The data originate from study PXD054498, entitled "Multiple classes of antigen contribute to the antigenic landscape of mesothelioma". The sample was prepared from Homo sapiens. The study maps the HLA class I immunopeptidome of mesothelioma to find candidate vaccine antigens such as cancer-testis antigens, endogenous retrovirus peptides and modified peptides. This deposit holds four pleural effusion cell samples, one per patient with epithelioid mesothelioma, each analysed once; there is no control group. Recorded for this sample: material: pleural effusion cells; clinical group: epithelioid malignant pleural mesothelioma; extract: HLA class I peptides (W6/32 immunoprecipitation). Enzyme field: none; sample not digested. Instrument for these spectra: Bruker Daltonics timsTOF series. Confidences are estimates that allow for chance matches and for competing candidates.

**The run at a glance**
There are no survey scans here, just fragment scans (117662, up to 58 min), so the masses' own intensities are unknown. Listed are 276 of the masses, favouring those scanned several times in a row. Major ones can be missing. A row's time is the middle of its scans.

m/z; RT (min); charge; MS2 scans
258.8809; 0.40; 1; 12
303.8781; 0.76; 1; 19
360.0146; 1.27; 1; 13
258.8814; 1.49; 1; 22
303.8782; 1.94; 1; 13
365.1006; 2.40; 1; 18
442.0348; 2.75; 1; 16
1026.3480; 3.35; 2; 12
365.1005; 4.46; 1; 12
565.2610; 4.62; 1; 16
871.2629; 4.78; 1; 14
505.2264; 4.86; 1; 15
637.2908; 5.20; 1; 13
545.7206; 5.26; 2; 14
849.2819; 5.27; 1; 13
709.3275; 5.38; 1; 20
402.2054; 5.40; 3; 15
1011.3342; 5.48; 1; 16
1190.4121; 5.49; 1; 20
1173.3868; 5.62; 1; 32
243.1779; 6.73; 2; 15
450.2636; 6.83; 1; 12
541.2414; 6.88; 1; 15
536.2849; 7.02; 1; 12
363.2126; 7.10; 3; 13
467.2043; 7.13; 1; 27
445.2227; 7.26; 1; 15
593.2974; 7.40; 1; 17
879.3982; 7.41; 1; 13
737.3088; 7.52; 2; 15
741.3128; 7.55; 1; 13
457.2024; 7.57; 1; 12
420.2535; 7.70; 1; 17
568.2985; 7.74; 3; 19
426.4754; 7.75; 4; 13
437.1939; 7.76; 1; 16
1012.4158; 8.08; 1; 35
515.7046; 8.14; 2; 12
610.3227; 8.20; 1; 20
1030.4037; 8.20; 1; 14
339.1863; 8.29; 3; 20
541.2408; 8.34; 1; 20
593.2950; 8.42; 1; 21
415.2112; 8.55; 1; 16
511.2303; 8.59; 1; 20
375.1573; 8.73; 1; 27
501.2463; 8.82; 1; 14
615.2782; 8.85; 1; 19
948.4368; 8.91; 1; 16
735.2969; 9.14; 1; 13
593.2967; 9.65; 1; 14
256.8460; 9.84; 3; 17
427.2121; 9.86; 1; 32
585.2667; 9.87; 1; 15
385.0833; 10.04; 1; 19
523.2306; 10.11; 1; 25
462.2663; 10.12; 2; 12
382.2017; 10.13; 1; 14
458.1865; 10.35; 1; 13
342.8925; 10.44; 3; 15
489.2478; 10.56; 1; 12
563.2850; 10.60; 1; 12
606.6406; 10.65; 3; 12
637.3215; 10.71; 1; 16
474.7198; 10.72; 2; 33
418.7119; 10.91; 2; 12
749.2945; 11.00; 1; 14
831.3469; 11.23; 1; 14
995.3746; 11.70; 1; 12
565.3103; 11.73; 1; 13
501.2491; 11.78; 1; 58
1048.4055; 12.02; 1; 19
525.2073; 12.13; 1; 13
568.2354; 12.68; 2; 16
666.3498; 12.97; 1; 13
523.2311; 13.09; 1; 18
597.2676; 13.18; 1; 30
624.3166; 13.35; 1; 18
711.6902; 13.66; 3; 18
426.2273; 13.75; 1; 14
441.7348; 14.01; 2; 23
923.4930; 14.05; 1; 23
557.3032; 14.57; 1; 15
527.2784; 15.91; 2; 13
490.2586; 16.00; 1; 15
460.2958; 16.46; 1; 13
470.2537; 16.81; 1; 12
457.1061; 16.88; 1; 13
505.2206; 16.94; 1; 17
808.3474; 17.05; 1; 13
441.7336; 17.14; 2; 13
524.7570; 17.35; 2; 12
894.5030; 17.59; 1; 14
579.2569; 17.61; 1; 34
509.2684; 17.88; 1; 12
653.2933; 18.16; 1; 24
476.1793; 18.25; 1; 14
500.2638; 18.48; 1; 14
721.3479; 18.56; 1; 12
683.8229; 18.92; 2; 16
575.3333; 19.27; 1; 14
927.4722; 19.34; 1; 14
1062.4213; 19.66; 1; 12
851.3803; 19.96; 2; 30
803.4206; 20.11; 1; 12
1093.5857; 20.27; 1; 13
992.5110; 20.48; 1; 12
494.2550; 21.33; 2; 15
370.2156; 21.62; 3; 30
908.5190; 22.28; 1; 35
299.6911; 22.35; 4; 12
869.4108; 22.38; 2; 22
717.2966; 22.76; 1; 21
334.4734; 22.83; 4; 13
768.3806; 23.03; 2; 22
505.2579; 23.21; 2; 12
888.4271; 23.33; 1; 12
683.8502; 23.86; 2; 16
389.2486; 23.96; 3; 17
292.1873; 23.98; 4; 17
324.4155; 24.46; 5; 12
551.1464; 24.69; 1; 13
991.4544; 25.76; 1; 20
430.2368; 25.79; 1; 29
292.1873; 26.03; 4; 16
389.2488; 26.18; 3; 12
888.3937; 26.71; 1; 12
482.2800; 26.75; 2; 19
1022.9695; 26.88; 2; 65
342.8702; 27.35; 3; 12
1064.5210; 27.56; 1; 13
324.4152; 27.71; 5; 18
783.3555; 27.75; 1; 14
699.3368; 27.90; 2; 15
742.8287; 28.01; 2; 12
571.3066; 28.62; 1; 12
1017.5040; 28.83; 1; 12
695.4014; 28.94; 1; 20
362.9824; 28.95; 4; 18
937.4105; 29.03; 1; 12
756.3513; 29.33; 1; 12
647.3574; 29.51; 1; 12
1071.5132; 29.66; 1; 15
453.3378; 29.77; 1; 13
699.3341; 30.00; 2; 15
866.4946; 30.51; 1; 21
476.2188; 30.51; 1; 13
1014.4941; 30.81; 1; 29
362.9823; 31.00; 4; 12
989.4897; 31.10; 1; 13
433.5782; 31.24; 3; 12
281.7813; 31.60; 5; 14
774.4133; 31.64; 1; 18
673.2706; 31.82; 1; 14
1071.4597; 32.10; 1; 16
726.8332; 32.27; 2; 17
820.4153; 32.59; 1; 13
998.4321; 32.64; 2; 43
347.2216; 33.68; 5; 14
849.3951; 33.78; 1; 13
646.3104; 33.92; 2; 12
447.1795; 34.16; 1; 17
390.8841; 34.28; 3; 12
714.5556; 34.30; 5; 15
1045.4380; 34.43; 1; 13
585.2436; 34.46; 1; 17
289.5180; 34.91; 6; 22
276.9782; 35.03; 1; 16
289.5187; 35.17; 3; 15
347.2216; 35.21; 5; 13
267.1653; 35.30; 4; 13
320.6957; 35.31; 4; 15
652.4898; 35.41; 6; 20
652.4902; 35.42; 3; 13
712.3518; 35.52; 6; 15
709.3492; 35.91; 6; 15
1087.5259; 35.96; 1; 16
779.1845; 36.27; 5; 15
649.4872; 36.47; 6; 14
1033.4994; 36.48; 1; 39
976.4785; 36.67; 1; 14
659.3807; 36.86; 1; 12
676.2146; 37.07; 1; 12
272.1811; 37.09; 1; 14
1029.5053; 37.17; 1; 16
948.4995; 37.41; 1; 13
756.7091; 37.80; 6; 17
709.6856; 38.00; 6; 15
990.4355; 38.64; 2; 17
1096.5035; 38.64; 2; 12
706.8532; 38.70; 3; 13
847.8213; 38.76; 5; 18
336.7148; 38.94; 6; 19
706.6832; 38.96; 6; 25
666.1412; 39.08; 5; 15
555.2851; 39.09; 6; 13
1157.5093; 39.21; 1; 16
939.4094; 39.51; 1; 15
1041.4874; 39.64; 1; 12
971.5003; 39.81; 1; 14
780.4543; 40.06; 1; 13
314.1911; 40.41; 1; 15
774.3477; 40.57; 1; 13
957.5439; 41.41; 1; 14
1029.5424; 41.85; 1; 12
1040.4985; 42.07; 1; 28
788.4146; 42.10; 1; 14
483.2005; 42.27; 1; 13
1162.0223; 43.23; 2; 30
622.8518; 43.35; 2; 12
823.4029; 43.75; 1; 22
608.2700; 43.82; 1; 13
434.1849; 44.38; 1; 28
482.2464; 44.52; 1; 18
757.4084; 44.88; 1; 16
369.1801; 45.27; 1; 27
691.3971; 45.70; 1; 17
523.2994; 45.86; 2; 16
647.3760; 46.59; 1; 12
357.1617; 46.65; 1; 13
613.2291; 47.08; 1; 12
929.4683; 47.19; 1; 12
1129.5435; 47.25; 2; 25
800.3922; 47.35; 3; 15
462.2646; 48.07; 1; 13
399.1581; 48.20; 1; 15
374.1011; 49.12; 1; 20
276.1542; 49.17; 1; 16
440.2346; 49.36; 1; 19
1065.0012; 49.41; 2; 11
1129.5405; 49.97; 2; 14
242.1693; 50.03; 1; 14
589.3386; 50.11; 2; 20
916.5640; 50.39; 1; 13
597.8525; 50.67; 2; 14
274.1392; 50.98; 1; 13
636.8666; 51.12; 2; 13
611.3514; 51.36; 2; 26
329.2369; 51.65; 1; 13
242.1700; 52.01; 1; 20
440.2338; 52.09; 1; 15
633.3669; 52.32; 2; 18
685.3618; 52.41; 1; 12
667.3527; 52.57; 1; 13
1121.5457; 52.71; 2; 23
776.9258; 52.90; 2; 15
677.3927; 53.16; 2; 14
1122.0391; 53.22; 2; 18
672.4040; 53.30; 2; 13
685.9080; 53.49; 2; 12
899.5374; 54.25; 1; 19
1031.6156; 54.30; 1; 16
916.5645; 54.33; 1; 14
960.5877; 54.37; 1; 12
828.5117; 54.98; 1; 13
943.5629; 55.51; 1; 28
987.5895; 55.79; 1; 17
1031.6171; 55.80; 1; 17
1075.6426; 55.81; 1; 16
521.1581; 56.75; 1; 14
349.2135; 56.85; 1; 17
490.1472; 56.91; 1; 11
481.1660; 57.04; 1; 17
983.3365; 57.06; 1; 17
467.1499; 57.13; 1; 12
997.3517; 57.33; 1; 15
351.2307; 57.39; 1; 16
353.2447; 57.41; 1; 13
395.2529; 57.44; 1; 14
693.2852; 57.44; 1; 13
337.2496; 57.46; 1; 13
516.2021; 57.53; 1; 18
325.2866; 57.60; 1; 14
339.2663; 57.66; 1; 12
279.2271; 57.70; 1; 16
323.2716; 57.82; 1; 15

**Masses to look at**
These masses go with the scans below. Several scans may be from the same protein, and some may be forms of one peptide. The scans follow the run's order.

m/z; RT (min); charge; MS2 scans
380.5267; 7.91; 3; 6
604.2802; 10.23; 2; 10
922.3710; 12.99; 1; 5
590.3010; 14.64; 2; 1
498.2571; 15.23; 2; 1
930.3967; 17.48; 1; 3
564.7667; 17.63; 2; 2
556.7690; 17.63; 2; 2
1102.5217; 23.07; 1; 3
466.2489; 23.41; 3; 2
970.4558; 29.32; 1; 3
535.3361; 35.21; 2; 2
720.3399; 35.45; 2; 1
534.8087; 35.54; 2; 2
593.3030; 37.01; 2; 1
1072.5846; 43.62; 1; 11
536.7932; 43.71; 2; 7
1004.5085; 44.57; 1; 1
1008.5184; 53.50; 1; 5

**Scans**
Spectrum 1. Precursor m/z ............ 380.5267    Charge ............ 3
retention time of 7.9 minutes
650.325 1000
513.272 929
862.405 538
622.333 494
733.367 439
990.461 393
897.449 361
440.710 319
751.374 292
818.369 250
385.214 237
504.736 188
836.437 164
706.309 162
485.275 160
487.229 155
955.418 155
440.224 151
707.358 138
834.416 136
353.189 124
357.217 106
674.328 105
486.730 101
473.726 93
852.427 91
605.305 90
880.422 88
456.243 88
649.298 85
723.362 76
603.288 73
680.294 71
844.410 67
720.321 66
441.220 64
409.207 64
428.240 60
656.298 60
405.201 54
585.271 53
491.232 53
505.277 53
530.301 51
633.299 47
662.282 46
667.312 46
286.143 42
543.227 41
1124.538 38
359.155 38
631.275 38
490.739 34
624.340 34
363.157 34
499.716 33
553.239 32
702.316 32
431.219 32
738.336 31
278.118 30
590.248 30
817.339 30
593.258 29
Annotation:
- b_2 +RE, 286.143
- b_3 +V, 385.214
- b_4 +A, 456.243
- b_5 +G, 513.272
- b_6 +H, 650.325
- b_7 +T, 751.374
- b_8 +E, 880.422
- b_8²⁺, 440.710
- b_9²⁺ +Q, 504.736
- y_6-NH3, 667.312
- y_7-NH3, 738.336
- b_6-NH3, 633.299
- b_7-H2O, 733.367
- b_8-H2O, 862.405
- b_9-H2O, 990.461
- a_3, 357.217
- a_5, 485.275
- a_6, 622.333
- a_8, 852.427
- TEQ internal, 359.155
Call: REVAGHTEQL
Certainty: 99%
Runners-up: n/a
Source protein: Keratin, type I cytoskeletal 19 (KRT19, P08727) (or a close relative)

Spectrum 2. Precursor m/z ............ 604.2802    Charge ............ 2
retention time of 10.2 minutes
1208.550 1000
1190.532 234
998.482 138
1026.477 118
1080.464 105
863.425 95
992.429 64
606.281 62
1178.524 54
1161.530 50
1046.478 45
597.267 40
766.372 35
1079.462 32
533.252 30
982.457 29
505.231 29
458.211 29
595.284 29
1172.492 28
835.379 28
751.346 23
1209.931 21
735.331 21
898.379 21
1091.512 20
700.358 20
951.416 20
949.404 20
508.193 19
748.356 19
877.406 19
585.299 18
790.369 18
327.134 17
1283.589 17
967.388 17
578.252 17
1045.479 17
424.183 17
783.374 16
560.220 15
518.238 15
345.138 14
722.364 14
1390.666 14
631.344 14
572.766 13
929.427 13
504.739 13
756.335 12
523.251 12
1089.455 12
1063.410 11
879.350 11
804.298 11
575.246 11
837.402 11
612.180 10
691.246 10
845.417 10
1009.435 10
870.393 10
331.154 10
Annotation:
- y_2 +YY, 345.138
- y_3 +Y, 508.193
- y_6 +GKP, 790.369
- y_7 +S, 877.406
- y_8 +D, 992.429
- y_9 +S, 1079.462
- b_3 +KSD, 331.154
- b_7, 700.358
- b_8 +Y, 863.425
- b_9 +Y, 1026.477
- y_2-H2O, 327.134
- b_6-H2O, 585.299
- b_8-H2O, 845.417
- b_9-NH3, 1009.435
- b_9-H2O²⁺, 504.739
- b_9-NH3²⁺, 505.231
- a_9, 998.482
- parent-H2O²⁺, 595.284
Call: KSDSGKPYYY
Certainty: 99%
Runners-up: n/a
Source protein: Pre-mRNA-processing factor 40 homolog A (PRPF40A, O75400)

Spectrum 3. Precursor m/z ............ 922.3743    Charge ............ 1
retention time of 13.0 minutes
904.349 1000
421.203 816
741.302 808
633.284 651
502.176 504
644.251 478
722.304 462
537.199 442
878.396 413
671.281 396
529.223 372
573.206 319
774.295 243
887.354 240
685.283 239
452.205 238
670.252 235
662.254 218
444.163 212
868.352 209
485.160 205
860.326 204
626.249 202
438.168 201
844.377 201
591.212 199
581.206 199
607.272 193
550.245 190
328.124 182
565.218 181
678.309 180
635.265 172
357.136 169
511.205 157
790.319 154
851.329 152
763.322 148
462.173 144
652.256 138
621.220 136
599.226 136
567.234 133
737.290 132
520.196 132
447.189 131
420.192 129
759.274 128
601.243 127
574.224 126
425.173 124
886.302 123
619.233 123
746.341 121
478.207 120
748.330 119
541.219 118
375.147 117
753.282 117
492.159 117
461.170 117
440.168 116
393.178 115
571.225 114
Annotation:
- y_4, 421.203
- y_6 +PD, 633.284
- b_5, 502.176
- b_6 +P, 599.226
- b_8 +AA, 741.302
- b_7-H2O, 652.256
- a_6, 571.225
- PDPAA internal, 452.205
Call: SSDPDPAAY
Certainty: 99%
Runners-up: n/a
Source protein: C-Jun-amino-terminal kinase-interacting protein 1 (MAPK8IP1, Q9UQF2)

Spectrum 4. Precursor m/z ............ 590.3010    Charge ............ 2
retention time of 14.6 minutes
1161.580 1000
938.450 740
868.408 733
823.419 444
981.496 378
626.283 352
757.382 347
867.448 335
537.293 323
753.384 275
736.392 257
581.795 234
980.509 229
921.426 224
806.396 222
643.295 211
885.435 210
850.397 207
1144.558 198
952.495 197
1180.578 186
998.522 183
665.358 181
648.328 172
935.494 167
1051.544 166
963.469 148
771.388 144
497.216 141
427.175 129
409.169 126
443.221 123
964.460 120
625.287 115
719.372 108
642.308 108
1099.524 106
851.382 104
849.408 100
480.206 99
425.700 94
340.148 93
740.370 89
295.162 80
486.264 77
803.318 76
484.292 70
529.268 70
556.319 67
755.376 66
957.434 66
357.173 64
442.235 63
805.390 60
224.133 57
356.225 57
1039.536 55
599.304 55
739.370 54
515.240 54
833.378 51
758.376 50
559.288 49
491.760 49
Annotation:
- y_2 +LY, 295.162
- y_4 +KN, 537.293
- y_5 +Q, 665.358
- y_6 +A, 736.392
- y_7 +S, 823.419
- y_8 +D, 938.450
- y_9 +L, 1051.544
- b_3 +QLD, 357.173
- b_5 +SA, 515.240
- b_6 +Q, 643.295
- b_7 +K, 771.388
- b_8 +N, 885.435
- b_8²⁺, 443.221
- b_9 +L, 998.522
- y_5-NH3, 648.328
- y_6-NH3, 719.372
- y_7-NH3, 806.396
- y_8-NH3, 921.426
- b_2-H2O, 224.133
- b_3-NH3, 340.148
- b_4-NH3, 427.175
- b_6-H2O, 625.287
- b_6-NH3, 626.283
- b_7-H2O, 753.384
- b_8-NH3, 868.408
- b_9-H2O, 980.509
- b_9-NH3, 981.496
- parent-NH3²⁺, 581.795
- KNL internal, 356.225
- AQKN internal, 442.235
Call: QLDSAQKNLY
Certainty: 99%
Runners-up: n/a
Source protein: KRAB domain-containing protein 4 (KRBOX4, Q5JUW0) (or a close relative)

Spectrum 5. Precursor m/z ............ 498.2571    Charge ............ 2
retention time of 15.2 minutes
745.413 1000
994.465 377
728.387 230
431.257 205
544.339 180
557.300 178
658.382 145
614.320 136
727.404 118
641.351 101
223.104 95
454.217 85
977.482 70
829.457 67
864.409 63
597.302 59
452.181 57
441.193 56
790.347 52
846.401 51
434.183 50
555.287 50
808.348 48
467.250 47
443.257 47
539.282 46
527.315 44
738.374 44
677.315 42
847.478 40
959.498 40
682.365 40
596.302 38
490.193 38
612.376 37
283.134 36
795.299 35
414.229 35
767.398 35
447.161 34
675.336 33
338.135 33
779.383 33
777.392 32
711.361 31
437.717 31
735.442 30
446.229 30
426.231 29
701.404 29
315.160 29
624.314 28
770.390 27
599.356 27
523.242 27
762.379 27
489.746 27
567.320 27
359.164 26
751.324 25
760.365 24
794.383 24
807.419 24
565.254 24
Annotation:
- y_4, 431.257
- y_5 +I, 544.339
- y_6 +N, 658.382
- y_7 +S, 745.413
- b_3 +SYS, 338.135
- b_4 +N, 452.181
- b_5 +I, 565.254
- b_8 +KNG, 864.409
- y_4-NH3, 414.229
- y_5-NH3, 527.315
- y_6-NH3, 641.351
- y_7-H2O, 727.404
- y_7-NH3, 728.387
- y_8-NH3²⁺, 446.229
- b_6-H2O, 675.336
- b_7-NH3, 790.347
- b_8-H2O, 846.401
- a_2, 223.104
- parent-NH3²⁺, 489.746
- SNI internal, 315.160
- SNIK internal, 443.257
Call: SYSNIKNGL
Certainty: 99%
Runners-up: n/a
Source protein: Protein transport protein Sec24D (SEC24D, O94855)

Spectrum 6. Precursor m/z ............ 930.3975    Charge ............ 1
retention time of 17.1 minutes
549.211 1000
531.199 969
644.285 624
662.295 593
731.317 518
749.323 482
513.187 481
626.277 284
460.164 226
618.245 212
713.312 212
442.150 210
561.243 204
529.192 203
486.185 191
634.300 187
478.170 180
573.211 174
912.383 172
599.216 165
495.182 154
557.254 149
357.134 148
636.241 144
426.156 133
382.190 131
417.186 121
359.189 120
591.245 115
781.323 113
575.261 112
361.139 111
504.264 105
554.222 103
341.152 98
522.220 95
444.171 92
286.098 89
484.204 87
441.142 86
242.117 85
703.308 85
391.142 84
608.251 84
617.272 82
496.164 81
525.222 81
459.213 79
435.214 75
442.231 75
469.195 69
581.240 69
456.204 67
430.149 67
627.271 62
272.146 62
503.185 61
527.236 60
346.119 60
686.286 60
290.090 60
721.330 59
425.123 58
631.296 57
Annotation:
- y_3 +LSY, 382.190
- b_3 +SSD, 290.090
- b_4 +T, 391.142
- b_5 +S, 478.170
- b_6 +A, 549.211
- b_7 +L, 662.295
- b_8 +S, 749.323
- y_4-H2O, 435.214
- b_5-H2O, 460.164
- b_6-H2O, 531.199
- b_7-H2O, 644.285
- b_8-H2O, 731.317
- a_7, 634.300
- a_8, 721.330
- parent-H2O, 912.383
- SALS internal, 359.189
Call: SSDTSALSY
Certainty: 99%
Runners-up: n/a
Source protein: C-Jun-amino-terminal kinase-interacting protein 1 (MAPK8IP1, Q9UQF2)

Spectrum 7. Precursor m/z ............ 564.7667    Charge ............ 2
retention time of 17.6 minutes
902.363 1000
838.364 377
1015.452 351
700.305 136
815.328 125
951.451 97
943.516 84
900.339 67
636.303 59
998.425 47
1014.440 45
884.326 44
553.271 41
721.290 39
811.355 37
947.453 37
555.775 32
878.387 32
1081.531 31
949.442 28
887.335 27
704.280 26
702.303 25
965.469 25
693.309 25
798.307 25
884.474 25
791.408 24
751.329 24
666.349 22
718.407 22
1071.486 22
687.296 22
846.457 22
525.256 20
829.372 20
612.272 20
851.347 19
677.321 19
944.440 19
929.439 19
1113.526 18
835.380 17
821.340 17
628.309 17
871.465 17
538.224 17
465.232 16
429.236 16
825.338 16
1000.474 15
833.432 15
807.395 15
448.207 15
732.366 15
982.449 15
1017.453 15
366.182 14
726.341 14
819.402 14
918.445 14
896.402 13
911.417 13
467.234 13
Annotation:
- y_4, 553.271
- y_5 +M[Oxidation], 700.305
- y_6 +D, 815.328
- y_7 +S, 902.363
- y_8 +L, 1015.452
- b_4, 429.236
- b_6 +M[Oxidation]R, 732.366
- b_7 +S, 819.402
- b_8 +Q, 947.453
- y_5-CH4SO, 636.303
- y_6-CH4SO, 751.329
- y_6-NH3, 798.307
- y_7-CH4SO, 838.364
- y_8-CH4SO, 951.451
- y_8-NH3, 998.425
- b_8-H2O, 929.439
- b_8-H2O²⁺, 465.232
- a_7, 791.408
- parent-H2O²⁺, 555.775
Call: ILSDM[Oxidation]RSQY
Certainty: 99%
Runners-up: n/a
Source protein: Keratin, type I cytoskeletal 19 (KRT19, P08727) (or a close relative)

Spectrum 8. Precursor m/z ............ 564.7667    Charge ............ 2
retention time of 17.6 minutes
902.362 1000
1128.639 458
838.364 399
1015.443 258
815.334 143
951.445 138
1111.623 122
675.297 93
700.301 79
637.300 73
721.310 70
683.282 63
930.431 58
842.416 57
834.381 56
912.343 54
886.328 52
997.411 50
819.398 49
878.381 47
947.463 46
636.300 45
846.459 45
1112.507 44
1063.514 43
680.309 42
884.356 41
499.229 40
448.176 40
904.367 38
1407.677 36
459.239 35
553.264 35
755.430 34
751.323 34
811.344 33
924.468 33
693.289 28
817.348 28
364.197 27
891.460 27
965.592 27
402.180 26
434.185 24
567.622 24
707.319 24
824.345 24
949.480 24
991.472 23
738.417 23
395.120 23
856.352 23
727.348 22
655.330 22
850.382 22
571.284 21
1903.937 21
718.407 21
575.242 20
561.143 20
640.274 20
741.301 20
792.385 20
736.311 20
Same precursor as scan 7 and at about the same time. Shared peaks include that scan's b_7, b_8, y_4, y_5, y_6, y_7 and y_8.
Annotation:
- y_4, 553.264
- y_5 +M[Oxidation], 700.301
- y_6 +D, 815.334
- y_7 +S, 902.362
- y_8 +L, 1015.443
- b_7, 819.398
- b_8 +Q, 947.463
- y_5-CH4SO, 636.300
- y_5-NH3, 683.282
- y_6-CH4SO, 751.323
- y_7-CH4SO, 838.364
- y_7-H2O, 884.356
- y_8-CH4SO, 951.445
- y_8-H2O, 997.411
- y_8-H2O²⁺, 499.229
- b_8-NH3, 930.431
Call: ILSDM[Oxidation]RSQY
Certainty: 99%
Runners-up: n/a
Source protein: Keratin, type I cytoskeletal 19 (KRT19, P08727) (or a close relative)

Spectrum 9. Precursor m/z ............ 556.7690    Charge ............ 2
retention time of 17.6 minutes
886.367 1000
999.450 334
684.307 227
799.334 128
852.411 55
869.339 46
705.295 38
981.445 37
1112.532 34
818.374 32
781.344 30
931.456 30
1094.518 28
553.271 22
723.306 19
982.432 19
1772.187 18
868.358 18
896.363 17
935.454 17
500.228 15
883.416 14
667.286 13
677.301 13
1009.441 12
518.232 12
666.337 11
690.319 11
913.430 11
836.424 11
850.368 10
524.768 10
Against scan 7, the neutral mass is about 16.00 Da lighter. The peaks in common include scan 7's y_4. Shifted by that mass: that scan's b_8 to 931.456, y_5 to 684.307, y_6 to 799.334, y_7 to 886.367, y_8 to 999.450.
Annotation:
- y_4, 553.271
- y_5 +M, 684.307
- y_6 +D, 799.334
- y_7 +S, 886.367
- y_8 +L, 999.450
- y_8²⁺, 500.228
- b_8, 931.456
- y_5-NH3, 667.286
- y_7-H2O, 868.358
- y_7-NH3, 869.339
- y_8-H2O, 981.445
- y_8-NH3, 982.432
- parent, 1112.532
Call: ILSDMRSQY
Certainty: 99%
Runners-up: n/a
Source protein: Keratin, type I cytoskeletal 19 (KRT19, P08727) (or a close relative)

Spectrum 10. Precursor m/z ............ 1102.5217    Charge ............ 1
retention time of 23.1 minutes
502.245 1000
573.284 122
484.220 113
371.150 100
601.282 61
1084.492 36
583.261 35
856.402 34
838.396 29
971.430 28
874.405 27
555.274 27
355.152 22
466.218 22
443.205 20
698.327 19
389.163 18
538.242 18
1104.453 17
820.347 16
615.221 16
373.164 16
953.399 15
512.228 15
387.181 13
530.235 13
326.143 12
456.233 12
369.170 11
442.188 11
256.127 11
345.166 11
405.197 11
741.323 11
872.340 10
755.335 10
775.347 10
Annotation:
- y_4, 405.197
- y_5 +P, 502.245
- y_6 +A, 573.284
- y_8 +DS, 775.347
- y_9 +V, 874.405
- b_4, 443.205
- b_5 +S, 530.235
- b_6 +A, 601.282
- b_7 +P, 698.327
- b_8 +G, 755.335
- b_9 +T, 856.402
- b_10 +D, 971.430
- y_4-H2O, 387.181
- y_5-H2O, 484.220
- y_6-H2O, 555.274
- b_5-H2O, 512.228
- b_6-H2O, 583.261
- b_9-H2O, 838.396
- b_10-H2O, 953.399
- parent-H2O, 1084.492
- SAP internal, 256.127
- DSAP internal, 371.150
- VDSA internal, 373.164
Call: VEVDSAPGTDL
Certainty: 99%
Runners-up: n/a
Source protein: Keratin, type I cytoskeletal 19 (KRT19, P08727) (or a close relative)

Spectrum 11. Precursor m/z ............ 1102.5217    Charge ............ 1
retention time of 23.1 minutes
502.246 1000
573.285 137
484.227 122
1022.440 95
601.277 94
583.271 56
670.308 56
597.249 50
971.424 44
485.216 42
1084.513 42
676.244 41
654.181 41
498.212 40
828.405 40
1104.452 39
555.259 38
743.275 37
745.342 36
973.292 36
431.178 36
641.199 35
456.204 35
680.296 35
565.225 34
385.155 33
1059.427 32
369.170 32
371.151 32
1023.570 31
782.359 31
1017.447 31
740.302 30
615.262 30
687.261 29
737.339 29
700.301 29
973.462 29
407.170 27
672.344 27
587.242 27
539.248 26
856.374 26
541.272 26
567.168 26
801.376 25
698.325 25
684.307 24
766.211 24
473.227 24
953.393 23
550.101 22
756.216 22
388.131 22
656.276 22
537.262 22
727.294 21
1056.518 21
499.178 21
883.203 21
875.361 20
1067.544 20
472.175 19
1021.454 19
The same precursor as scan 10 and at about the same time. Recurring here: scan 10's b_6, b_7, b_10, y_5 and y_6.
Annotation:
- y_5, 502.246
- y_6 +A, 573.285
- b_6, 601.277
- b_7 +P, 698.325
- b_10 +GTD, 971.424
- y_5-H2O, 484.227
- b_6-H2O, 583.271
- b_8-H2O, 737.339
- b_10-H2O, 953.393
- parent-H2O, 1084.513
- DSAP internal, 371.151
- EVDS internal, 431.178
Call: VEVDSAPGTDL
Certainty: 99%
Runners-up: n/a
Source protein: Keratin, type I cytoskeletal 19 (KRT19, P08727) (or a close relative)

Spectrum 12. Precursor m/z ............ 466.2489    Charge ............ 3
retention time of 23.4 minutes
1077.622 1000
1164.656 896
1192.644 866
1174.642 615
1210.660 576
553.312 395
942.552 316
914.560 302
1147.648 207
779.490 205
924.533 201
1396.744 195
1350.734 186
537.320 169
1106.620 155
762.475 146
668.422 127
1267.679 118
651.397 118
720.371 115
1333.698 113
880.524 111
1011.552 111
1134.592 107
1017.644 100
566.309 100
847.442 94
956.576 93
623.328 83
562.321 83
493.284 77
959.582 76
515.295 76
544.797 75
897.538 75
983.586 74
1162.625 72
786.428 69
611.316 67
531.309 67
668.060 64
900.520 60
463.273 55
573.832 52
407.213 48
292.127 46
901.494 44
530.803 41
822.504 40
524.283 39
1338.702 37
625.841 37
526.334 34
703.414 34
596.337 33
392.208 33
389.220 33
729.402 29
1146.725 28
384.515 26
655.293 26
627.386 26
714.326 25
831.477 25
Annotation:
- y_2 +SW, 292.127
- b_5, 651.397
- b_6 +K, 779.490
- b_7 +Y, 942.552
- b_8²⁺ +Y, 553.312
- b_9 +S, 1192.644
- b_4-NH3, 537.320
- b_7-H2O, 924.533
- b_8-NH3²⁺, 544.797
- b_9-H2O, 1174.642
- a_7, 914.560
- a_9, 1164.656
- parent, 1396.744
- PKY internal, 389.220
Call: RQRLPKYYSW
Certainty: 75%
Runners-up: n/a
Source protein: KRAB domain-containing protein 4 (KRBOX4, Q5JUW0), if the peptide is right

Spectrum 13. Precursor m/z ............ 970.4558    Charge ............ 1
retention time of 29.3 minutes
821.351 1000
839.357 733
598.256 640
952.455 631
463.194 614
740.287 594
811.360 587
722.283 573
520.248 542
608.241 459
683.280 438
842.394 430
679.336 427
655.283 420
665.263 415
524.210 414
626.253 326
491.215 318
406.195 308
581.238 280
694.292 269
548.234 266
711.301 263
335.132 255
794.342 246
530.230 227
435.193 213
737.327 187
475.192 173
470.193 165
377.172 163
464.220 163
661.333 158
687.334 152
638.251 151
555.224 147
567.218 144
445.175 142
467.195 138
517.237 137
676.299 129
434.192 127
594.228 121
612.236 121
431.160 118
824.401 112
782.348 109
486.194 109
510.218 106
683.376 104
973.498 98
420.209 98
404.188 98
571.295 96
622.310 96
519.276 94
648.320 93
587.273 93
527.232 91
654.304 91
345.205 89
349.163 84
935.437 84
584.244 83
Annotation:
- y_4, 345.205
- y_7 +GGY, 622.310
- y_8 +G, 679.336
- y_9 +Y, 842.394
- b_6, 463.194
- b_7 +Y, 626.253
- b_8 +G, 683.280
- b_9 +G, 740.287
- b_10 +V, 839.357
- b_6-H2O, 445.175
- b_7-H2O, 608.241
- b_8-H2O, 665.263
- b_9-H2O, 722.283
- b_10-H2O, 821.351
- a_6, 435.193
- a_7, 598.256
- a_8, 655.283
- a_10, 811.360
- parent-H2O, 952.455
- YGGG internal, 335.132
- YGGV internal, 377.172
Call: GAYGGGYGGVL
Certainty: 99%
Runners-up: n/a
Source protein: Keratin, type I cytoskeletal 19 (KRT19, P08727) (or a close relative)

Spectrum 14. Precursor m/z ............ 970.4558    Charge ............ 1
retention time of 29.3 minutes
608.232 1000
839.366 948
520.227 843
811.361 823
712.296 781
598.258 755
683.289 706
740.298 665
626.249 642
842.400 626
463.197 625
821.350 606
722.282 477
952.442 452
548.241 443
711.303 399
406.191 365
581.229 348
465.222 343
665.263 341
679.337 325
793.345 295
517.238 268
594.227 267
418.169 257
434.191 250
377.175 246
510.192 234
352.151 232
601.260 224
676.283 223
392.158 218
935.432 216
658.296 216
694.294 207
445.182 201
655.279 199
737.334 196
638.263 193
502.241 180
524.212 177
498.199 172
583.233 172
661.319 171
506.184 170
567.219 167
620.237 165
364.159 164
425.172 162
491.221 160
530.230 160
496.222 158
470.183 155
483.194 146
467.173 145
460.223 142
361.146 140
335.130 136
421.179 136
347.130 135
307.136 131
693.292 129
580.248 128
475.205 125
Same precursor as scan 13 and at about the same time. Shared peaks include scan 13's b_6, b_7, b_8, b_9, b_10, y_8 and y_9.
Annotation:
- y_8, 679.337
- y_9 +Y, 842.400
- b_6, 463.197
- b_7 +Y, 626.249
- b_8 +G, 683.289
- b_9 +G, 740.298
- b_10 +V, 839.366
- b_6-H2O, 445.182
- b_7-H2O, 608.232
- b_8-H2O, 665.263
- b_9-H2O, 722.282
- b_10-H2O, 821.350
- a_7, 598.258
- a_8, 655.279
- a_9, 712.296
- a_10, 811.361
- parent-H2O, 952.442
- YGGG internal, 335.130
- YGGV internal, 377.175
Call: GAYGGGYGGVL
Certainty: 99%
Runners-up: n/a
Source protein: Keratin, type I cytoskeletal 19 (KRT19, P08727) (or a close relative)

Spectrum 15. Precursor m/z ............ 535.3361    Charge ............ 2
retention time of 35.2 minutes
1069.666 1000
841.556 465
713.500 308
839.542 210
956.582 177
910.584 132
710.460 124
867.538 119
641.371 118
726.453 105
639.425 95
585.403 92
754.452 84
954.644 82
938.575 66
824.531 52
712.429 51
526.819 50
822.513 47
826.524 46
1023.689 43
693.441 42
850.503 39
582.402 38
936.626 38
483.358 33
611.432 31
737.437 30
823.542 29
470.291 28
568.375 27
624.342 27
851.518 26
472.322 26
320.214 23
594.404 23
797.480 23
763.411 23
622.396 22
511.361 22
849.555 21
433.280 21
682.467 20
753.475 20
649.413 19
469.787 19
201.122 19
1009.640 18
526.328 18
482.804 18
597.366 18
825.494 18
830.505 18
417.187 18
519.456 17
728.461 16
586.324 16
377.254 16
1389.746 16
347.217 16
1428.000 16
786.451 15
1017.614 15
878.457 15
Annotation:
- y_5, 585.403
- y_6 +K, 713.500
- y_7 +Q, 841.556
- y_8 +L, 954.644
- b_5, 641.371
- b_6 +L, 754.452
- b_7 +L, 867.538
- b_8 +A, 938.575
- b_8²⁺, 469.787
- y_5-NH3, 568.375
- y_7-NH3, 824.531
- b_5-NH3, 624.342
- b_6-NH3, 737.437
- b_7-NH3, 850.503
- a_2, 201.122
- a_6, 726.453
- a_7, 839.542
- a_8, 910.584
- parent-H2O²⁺, 526.328
- parent-NH3²⁺, 526.819
- parent, 1069.666
- b_7-NH3 isotope, 851.518
Call: DLQKRLLAL
Certainty: 99%
Runners-up: n/a
Source protein: Serine/threonine-protein kinase 4 (STK4, Q13043)

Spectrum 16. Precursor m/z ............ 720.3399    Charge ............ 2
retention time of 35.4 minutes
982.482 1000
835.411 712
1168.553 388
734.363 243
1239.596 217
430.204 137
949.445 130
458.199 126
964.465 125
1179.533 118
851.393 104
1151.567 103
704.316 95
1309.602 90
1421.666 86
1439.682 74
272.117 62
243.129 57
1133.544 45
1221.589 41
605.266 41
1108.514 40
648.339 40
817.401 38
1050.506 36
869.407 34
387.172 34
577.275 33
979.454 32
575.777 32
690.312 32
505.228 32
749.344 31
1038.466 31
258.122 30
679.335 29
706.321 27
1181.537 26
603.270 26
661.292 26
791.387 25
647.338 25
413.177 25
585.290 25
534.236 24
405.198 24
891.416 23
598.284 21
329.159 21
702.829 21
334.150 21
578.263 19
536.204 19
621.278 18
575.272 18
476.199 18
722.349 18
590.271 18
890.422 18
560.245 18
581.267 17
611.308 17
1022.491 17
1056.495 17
Annotation:
- y_5, 647.338
- y_6 +S, 734.363
- y_7 +T, 835.411
- y_8 +F, 982.482
- y_9 +W, 1168.553
- y_10 +A, 1239.596
- b_3 +AEA, 272.117
- b_4 +W, 458.199
- b_5 +F, 605.266
- b_6 +T, 706.321
- b_8 +SR, 949.445
- b_9 +T, 1050.506
- b_10 +E, 1179.533
- b_10²⁺, 590.271
- y_2-H2O, 243.129
- y_7-H2O, 817.401
- y_8-H2O, 964.465
- y_9-H2O²⁺, 575.777
- y_10-H2O, 1221.589
- b_10-H2O²⁺, 581.267
- a_4, 430.204
- a_5, 577.275
- a_9, 1022.491
- parent, 1439.682
- AW internal, 258.122
- WF internal, 334.150
- EAWF internal, 534.236
Call: AEAWFTSRTEEL
Certainty: 99%
Runners-up: n/a
Source protein: Keratin, type I cytoskeletal 19 (KRT19, P08727) (or a close relative)

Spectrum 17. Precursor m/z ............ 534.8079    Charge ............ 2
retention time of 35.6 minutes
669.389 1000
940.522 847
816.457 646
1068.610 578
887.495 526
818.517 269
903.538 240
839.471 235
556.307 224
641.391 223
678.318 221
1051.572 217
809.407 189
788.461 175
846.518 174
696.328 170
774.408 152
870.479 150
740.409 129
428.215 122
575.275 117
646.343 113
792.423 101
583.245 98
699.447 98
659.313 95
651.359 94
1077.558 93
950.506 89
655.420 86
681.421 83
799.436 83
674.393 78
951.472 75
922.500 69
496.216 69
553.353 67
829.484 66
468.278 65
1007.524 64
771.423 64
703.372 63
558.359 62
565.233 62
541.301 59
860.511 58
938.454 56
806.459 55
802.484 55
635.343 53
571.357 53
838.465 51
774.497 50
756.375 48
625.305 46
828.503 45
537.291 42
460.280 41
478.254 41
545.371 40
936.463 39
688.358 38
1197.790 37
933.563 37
Annotation:
- y_6, 740.409
- y_7 +V, 839.471
- y_8 +T, 940.522
- b_6, 699.447
- b_7 +F, 846.518
- b_8 +G, 903.538
- y_8-H2O, 922.500
- b_7-H2O, 828.503
- b_7-NH3, 829.484
- a_7, 818.517
- parent, 1068.610
Call: KTVRITFGF
Certainty: 99%
Runners-up: n/a
Source protein: MORC family CW-type zinc finger protein 3 (MORC3, Q14149)

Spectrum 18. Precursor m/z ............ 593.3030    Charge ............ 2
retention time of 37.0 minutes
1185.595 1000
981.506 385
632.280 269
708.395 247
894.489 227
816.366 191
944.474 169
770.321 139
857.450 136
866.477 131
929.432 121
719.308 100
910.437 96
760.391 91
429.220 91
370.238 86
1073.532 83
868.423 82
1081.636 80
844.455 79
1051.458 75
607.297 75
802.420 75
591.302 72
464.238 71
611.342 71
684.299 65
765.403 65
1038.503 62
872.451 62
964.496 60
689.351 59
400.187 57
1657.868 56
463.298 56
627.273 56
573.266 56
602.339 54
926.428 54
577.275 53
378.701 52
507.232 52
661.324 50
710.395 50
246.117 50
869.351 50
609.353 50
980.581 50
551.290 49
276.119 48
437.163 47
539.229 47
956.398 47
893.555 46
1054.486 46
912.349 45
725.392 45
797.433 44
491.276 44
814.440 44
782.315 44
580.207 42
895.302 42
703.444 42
Annotation:
- y_5, 632.280
- y_6 +S, 719.308
- y_7 +P, 816.366
- y_8 +L, 929.432
- b_3 +KQL, 370.238
- b_7, 708.395
- b_8 +W, 894.489
- b_9 +S, 981.506
- b_9²⁺, 491.276
- b_9-NH3, 964.496
- a_8, 866.477
- parent, 1185.595
Call: KQLPSPGWSW
Certainty: 99%
Runners-up: n/a
Source protein: Pseudouridylate synthase TRUB2, mitochondrial (TRUB2, O95900)

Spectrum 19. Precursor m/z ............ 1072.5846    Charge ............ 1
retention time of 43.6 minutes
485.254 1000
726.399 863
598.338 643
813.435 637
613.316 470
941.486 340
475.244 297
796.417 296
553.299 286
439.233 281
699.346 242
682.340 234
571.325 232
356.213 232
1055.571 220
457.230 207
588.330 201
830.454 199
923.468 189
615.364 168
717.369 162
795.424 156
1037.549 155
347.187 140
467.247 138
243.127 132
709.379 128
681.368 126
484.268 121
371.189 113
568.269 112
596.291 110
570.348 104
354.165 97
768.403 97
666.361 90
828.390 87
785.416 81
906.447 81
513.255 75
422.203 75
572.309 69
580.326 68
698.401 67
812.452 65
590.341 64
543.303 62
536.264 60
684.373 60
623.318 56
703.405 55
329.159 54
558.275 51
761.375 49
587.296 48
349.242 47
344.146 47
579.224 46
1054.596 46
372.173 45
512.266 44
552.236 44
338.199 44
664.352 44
Annotation:
- y_3 +SQL, 347.187
- y_4 +Q, 475.244
- y_5 +L, 588.330
- y_6 +E, 717.369
- y_7 +I, 830.454
- b_2 +LE, 243.127
- b_3 +I, 356.213
- b_4 +E, 485.254
- b_5 +L, 598.338
- b_6 +Q, 726.399
- b_7 +S, 813.435
- b_8 +Q, 941.486
- y_4-H2O, 457.230
- y_6-H2O, 699.346
- y_7-H2O, 812.452
- b_4-H2O, 467.247
- b_5-H2O, 580.326
- b_6-NH3, 709.379
- b_7-H2O, 795.424
- b_8-H2O, 923.468
- a_5, 570.348
- a_6, 698.401
- EIE-H2O internal, 354.165
- ELQ internal, 371.189
- EIE internal, 372.173
- IELQ internal, 484.268
Call: LEIELQSQL
Certainty: 99%
Runners-up: n/a
Source protein: Keratin, type I cytoskeletal 19 (KRT19, P08727) (or a close relative)

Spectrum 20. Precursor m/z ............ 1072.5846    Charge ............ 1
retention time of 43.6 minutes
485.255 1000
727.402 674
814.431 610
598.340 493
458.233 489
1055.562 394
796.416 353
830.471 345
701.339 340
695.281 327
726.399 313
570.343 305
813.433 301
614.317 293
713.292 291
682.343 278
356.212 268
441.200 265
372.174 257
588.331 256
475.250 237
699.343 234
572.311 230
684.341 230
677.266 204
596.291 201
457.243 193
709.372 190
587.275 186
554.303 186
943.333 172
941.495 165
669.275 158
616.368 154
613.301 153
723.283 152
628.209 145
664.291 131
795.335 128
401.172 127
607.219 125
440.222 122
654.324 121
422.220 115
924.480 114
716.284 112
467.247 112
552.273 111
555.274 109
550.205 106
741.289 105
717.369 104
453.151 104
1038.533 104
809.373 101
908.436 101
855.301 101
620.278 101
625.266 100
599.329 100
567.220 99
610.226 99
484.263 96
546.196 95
The same precursor as scan 19 and at about the same time. The peaks in common include scan 19's b_5, b_6, b_7, b_8, y_4, y_5, y_6 and y_7.
Annotation:
- y_4, 475.250
- y_5 +L, 588.331
- y_6 +E, 717.369
- y_7 +I, 830.471
- b_3 +LEI, 356.212
- b_4 +E, 485.255
- b_5 +L, 598.340
- b_6 +Q, 726.399
- b_7 +S, 813.433
- b_8 +Q, 941.495
- y_4-H2O, 457.243
- y_4-NH3, 458.233
- y_6-H2O, 699.343
- b_4-H2O, 467.247
- b_6-NH3, 709.372
- b_7-NH3, 796.416
- b_8-NH3, 924.480
- a_5, 570.343
- parent-NH3, 1055.562
- EIE internal, 372.174
Call: LEIELQSQL
Certainty: 99%
Runners-up: n/a
Source protein: Keratin, type I cytoskeletal 19 (KRT19, P08727) (or a close relative)

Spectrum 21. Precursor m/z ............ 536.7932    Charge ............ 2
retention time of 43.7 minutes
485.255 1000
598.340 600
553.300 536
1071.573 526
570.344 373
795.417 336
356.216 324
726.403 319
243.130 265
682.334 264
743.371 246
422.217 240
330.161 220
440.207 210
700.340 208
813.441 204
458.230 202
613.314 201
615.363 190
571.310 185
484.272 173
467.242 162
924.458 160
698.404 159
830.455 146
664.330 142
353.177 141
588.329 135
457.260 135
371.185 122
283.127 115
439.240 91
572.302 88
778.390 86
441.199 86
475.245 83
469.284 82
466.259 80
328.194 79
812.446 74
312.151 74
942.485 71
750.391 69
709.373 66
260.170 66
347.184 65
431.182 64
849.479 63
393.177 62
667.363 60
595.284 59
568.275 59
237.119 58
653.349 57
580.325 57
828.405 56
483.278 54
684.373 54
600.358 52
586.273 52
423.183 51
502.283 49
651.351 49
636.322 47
Same neutral mass as scan 19, at another charge and at about the same time. Recurring here: scan 19's b_4, b_5, b_6, b_7, y_3, y_4, y_5 and y_7.
Annotation:
- y_3 +SQL, 347.184
- y_4 +Q, 475.245
- y_5 +L, 588.329
- y_7 +IE, 830.455
- b_2 +LE, 243.130
- b_3 +I, 356.216
- b_4 +E, 485.255
- b_5 +L, 598.340
- b_6 +Q, 726.403
- b_7 +S, 813.441
- y_3-NH3, 330.161
- y_4-NH3, 458.230
- y_5-NH3, 571.310
- y_6-NH3, 700.340
- y_7-H2O, 812.446
- y_8-NH3, 942.485
- b_4-H2O, 467.242
- b_5-H2O, 580.325
- b_6-NH3, 709.373
- b_7-H2O, 795.417
- b_8-NH3, 924.458
- a_4, 457.260
- a_5, 570.344
- a_6, 698.404
- ELQ-H2O internal, 353.177
- ELQ internal, 371.185
- IELQ internal, 484.272
Call: LEIELQSQL
Certainty: 95%
Runners-up: n/a
Source protein: Keratin, type I cytoskeletal 19 (KRT19, P08727) (or a close relative)

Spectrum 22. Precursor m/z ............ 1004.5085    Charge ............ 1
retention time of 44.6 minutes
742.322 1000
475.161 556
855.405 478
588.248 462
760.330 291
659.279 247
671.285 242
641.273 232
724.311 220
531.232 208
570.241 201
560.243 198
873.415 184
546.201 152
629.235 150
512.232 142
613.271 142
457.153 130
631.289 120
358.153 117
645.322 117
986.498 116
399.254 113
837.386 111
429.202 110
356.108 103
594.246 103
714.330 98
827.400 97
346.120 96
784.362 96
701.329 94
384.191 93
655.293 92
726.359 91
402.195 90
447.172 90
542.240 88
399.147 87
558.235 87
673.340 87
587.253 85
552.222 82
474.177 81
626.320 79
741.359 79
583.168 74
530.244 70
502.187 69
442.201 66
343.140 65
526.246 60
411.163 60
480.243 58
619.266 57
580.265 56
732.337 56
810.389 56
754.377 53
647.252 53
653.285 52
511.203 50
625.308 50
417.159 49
Annotation:
- b_3 +TED, 346.120
- b_4 +E, 475.161
- b_5 +I, 588.248
- b_6 +A, 659.279
- b_7 +T, 760.330
- b_8 +I, 873.415
- y_4-H2O, 399.254
- b_4-H2O, 457.153
- b_5-H2O, 570.241
- b_6-H2O, 641.273
- b_7-H2O, 742.322
- b_8-H2O, 855.405
- a_4, 447.172
- a_5, 560.243
- a_6, 631.289
- a_7, 732.337
- parent-H2O, 986.498
- DEI internal, 358.153
Call: TEDEIATIL
Certainty: 99%
Runners-up: n/a
Source protein: Serine/threonine-protein kinase 4 (STK4, Q13043)

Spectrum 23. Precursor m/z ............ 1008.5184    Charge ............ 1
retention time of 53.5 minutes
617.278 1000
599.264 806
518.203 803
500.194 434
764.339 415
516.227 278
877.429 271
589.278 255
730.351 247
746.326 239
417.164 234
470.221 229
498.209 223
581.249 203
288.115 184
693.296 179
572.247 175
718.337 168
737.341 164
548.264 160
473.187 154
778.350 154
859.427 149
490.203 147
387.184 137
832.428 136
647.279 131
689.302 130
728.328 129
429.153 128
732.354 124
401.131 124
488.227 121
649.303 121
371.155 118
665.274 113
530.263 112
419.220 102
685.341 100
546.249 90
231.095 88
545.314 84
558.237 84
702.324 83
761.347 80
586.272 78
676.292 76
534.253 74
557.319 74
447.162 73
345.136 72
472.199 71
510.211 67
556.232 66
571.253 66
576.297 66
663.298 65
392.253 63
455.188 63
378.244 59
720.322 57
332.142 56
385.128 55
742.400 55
Annotation:
- y_3 +FLL, 392.253
- b_2 +TE, 231.095
- b_3 +T, 332.142
- b_4 +D, 447.162
- b_5 +A, 518.203
- b_6 +V, 617.278
- b_7 +F, 764.339
- b_8 +L, 877.429
- b_4-H2O, 429.153
- b_5-H2O, 500.194
- b_6-H2O, 599.264
- b_7-H2O, 746.326
- b_8-H2O, 859.427
- a_5, 490.203
- a_6, 589.278
- TDA internal, 288.115
- TDAV internal, 387.184
- ETDA internal, 417.164
Call: TETDAVFLL
Certainty: 99%
Runners-up: n/a
Source protein: MORC family CW-type zinc finger protein 3 (MORC3, Q14149)

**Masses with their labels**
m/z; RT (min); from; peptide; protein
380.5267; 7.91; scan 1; REVAGHTEQL; KRT19 (or a close relative)
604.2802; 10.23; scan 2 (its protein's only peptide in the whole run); KSDSGKPYYY; PRPF40A (rests on one peptide)
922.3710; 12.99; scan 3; SSDPDPAAY; MAPK8IP1
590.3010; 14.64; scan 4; QLDSAQKNLY; KRBOX4 (or a close relative)
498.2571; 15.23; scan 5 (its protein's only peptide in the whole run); SYSNIKNGL; SEC24D (rests on one peptide)
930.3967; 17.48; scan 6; SSDTSALSY; MAPK8IP1
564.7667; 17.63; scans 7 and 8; ILSDM[Oxidation]RSQY; KRT19 (or a close relative)
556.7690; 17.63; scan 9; ILSDMRSQY; KRT19 (or a close relative)
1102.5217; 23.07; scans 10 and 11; VEVDSAPGTDL; KRT19 (or a close relative)
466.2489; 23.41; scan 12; RQRLPKYYSW (uncertain); KRBOX4, if the peptide is right
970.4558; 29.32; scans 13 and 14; GAYGGGYGGVL; KRT19 (or a close relative)
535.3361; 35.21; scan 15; DLQKRLLAL; STK4
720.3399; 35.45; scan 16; AEAWFTSRTEEL; KRT19 (or a close relative)
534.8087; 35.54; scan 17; KTVRITFGF; MORC3
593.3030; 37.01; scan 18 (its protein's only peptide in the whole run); KQLPSPGWSW; TRUB2 (rests on one peptide)
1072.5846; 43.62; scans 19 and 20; LEIELQSQL; KRT19 (or a close relative)
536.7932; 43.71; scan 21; LEIELQSQL; KRT19 (or a close relative)
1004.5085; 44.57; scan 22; TEDEIATIL; STK4
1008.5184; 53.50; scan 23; TETDAVFLL; MORC3

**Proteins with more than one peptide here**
- Scans 1, 7, 8, 9, 10, 11, 13, 14, 16, 19, 20 and 21: 6 peptides of Keratin, type I cytoskeletal 19 (KRT19, P08727). These scans cover residues 59-69, 235-245, 248-256, 267-278, 280-289 and 306-314 of its 400 residues. 1 of the peptides could also come from a close relative.
- Scans 3 and 6: 2 peptides of C-Jun-amino-terminal kinase-interacting protein 1 (MAPK8IP1, Q9UQF2). These scans cover residues 310-318 and 368-376 of its 711 residues.
- Scans 15 and 22: 2 peptides of Serine/threonine-protein kinase 4 (STK4, Q13043). These scans cover residues 122-130 and 443-451 of its 487 residues.
- Scans 17 and 23: 2 peptides of MORC family CW-type zinc finger protein 3 (MORC3, Q14149). These scans cover residues 297-305 and 748-756 of its 939 residues.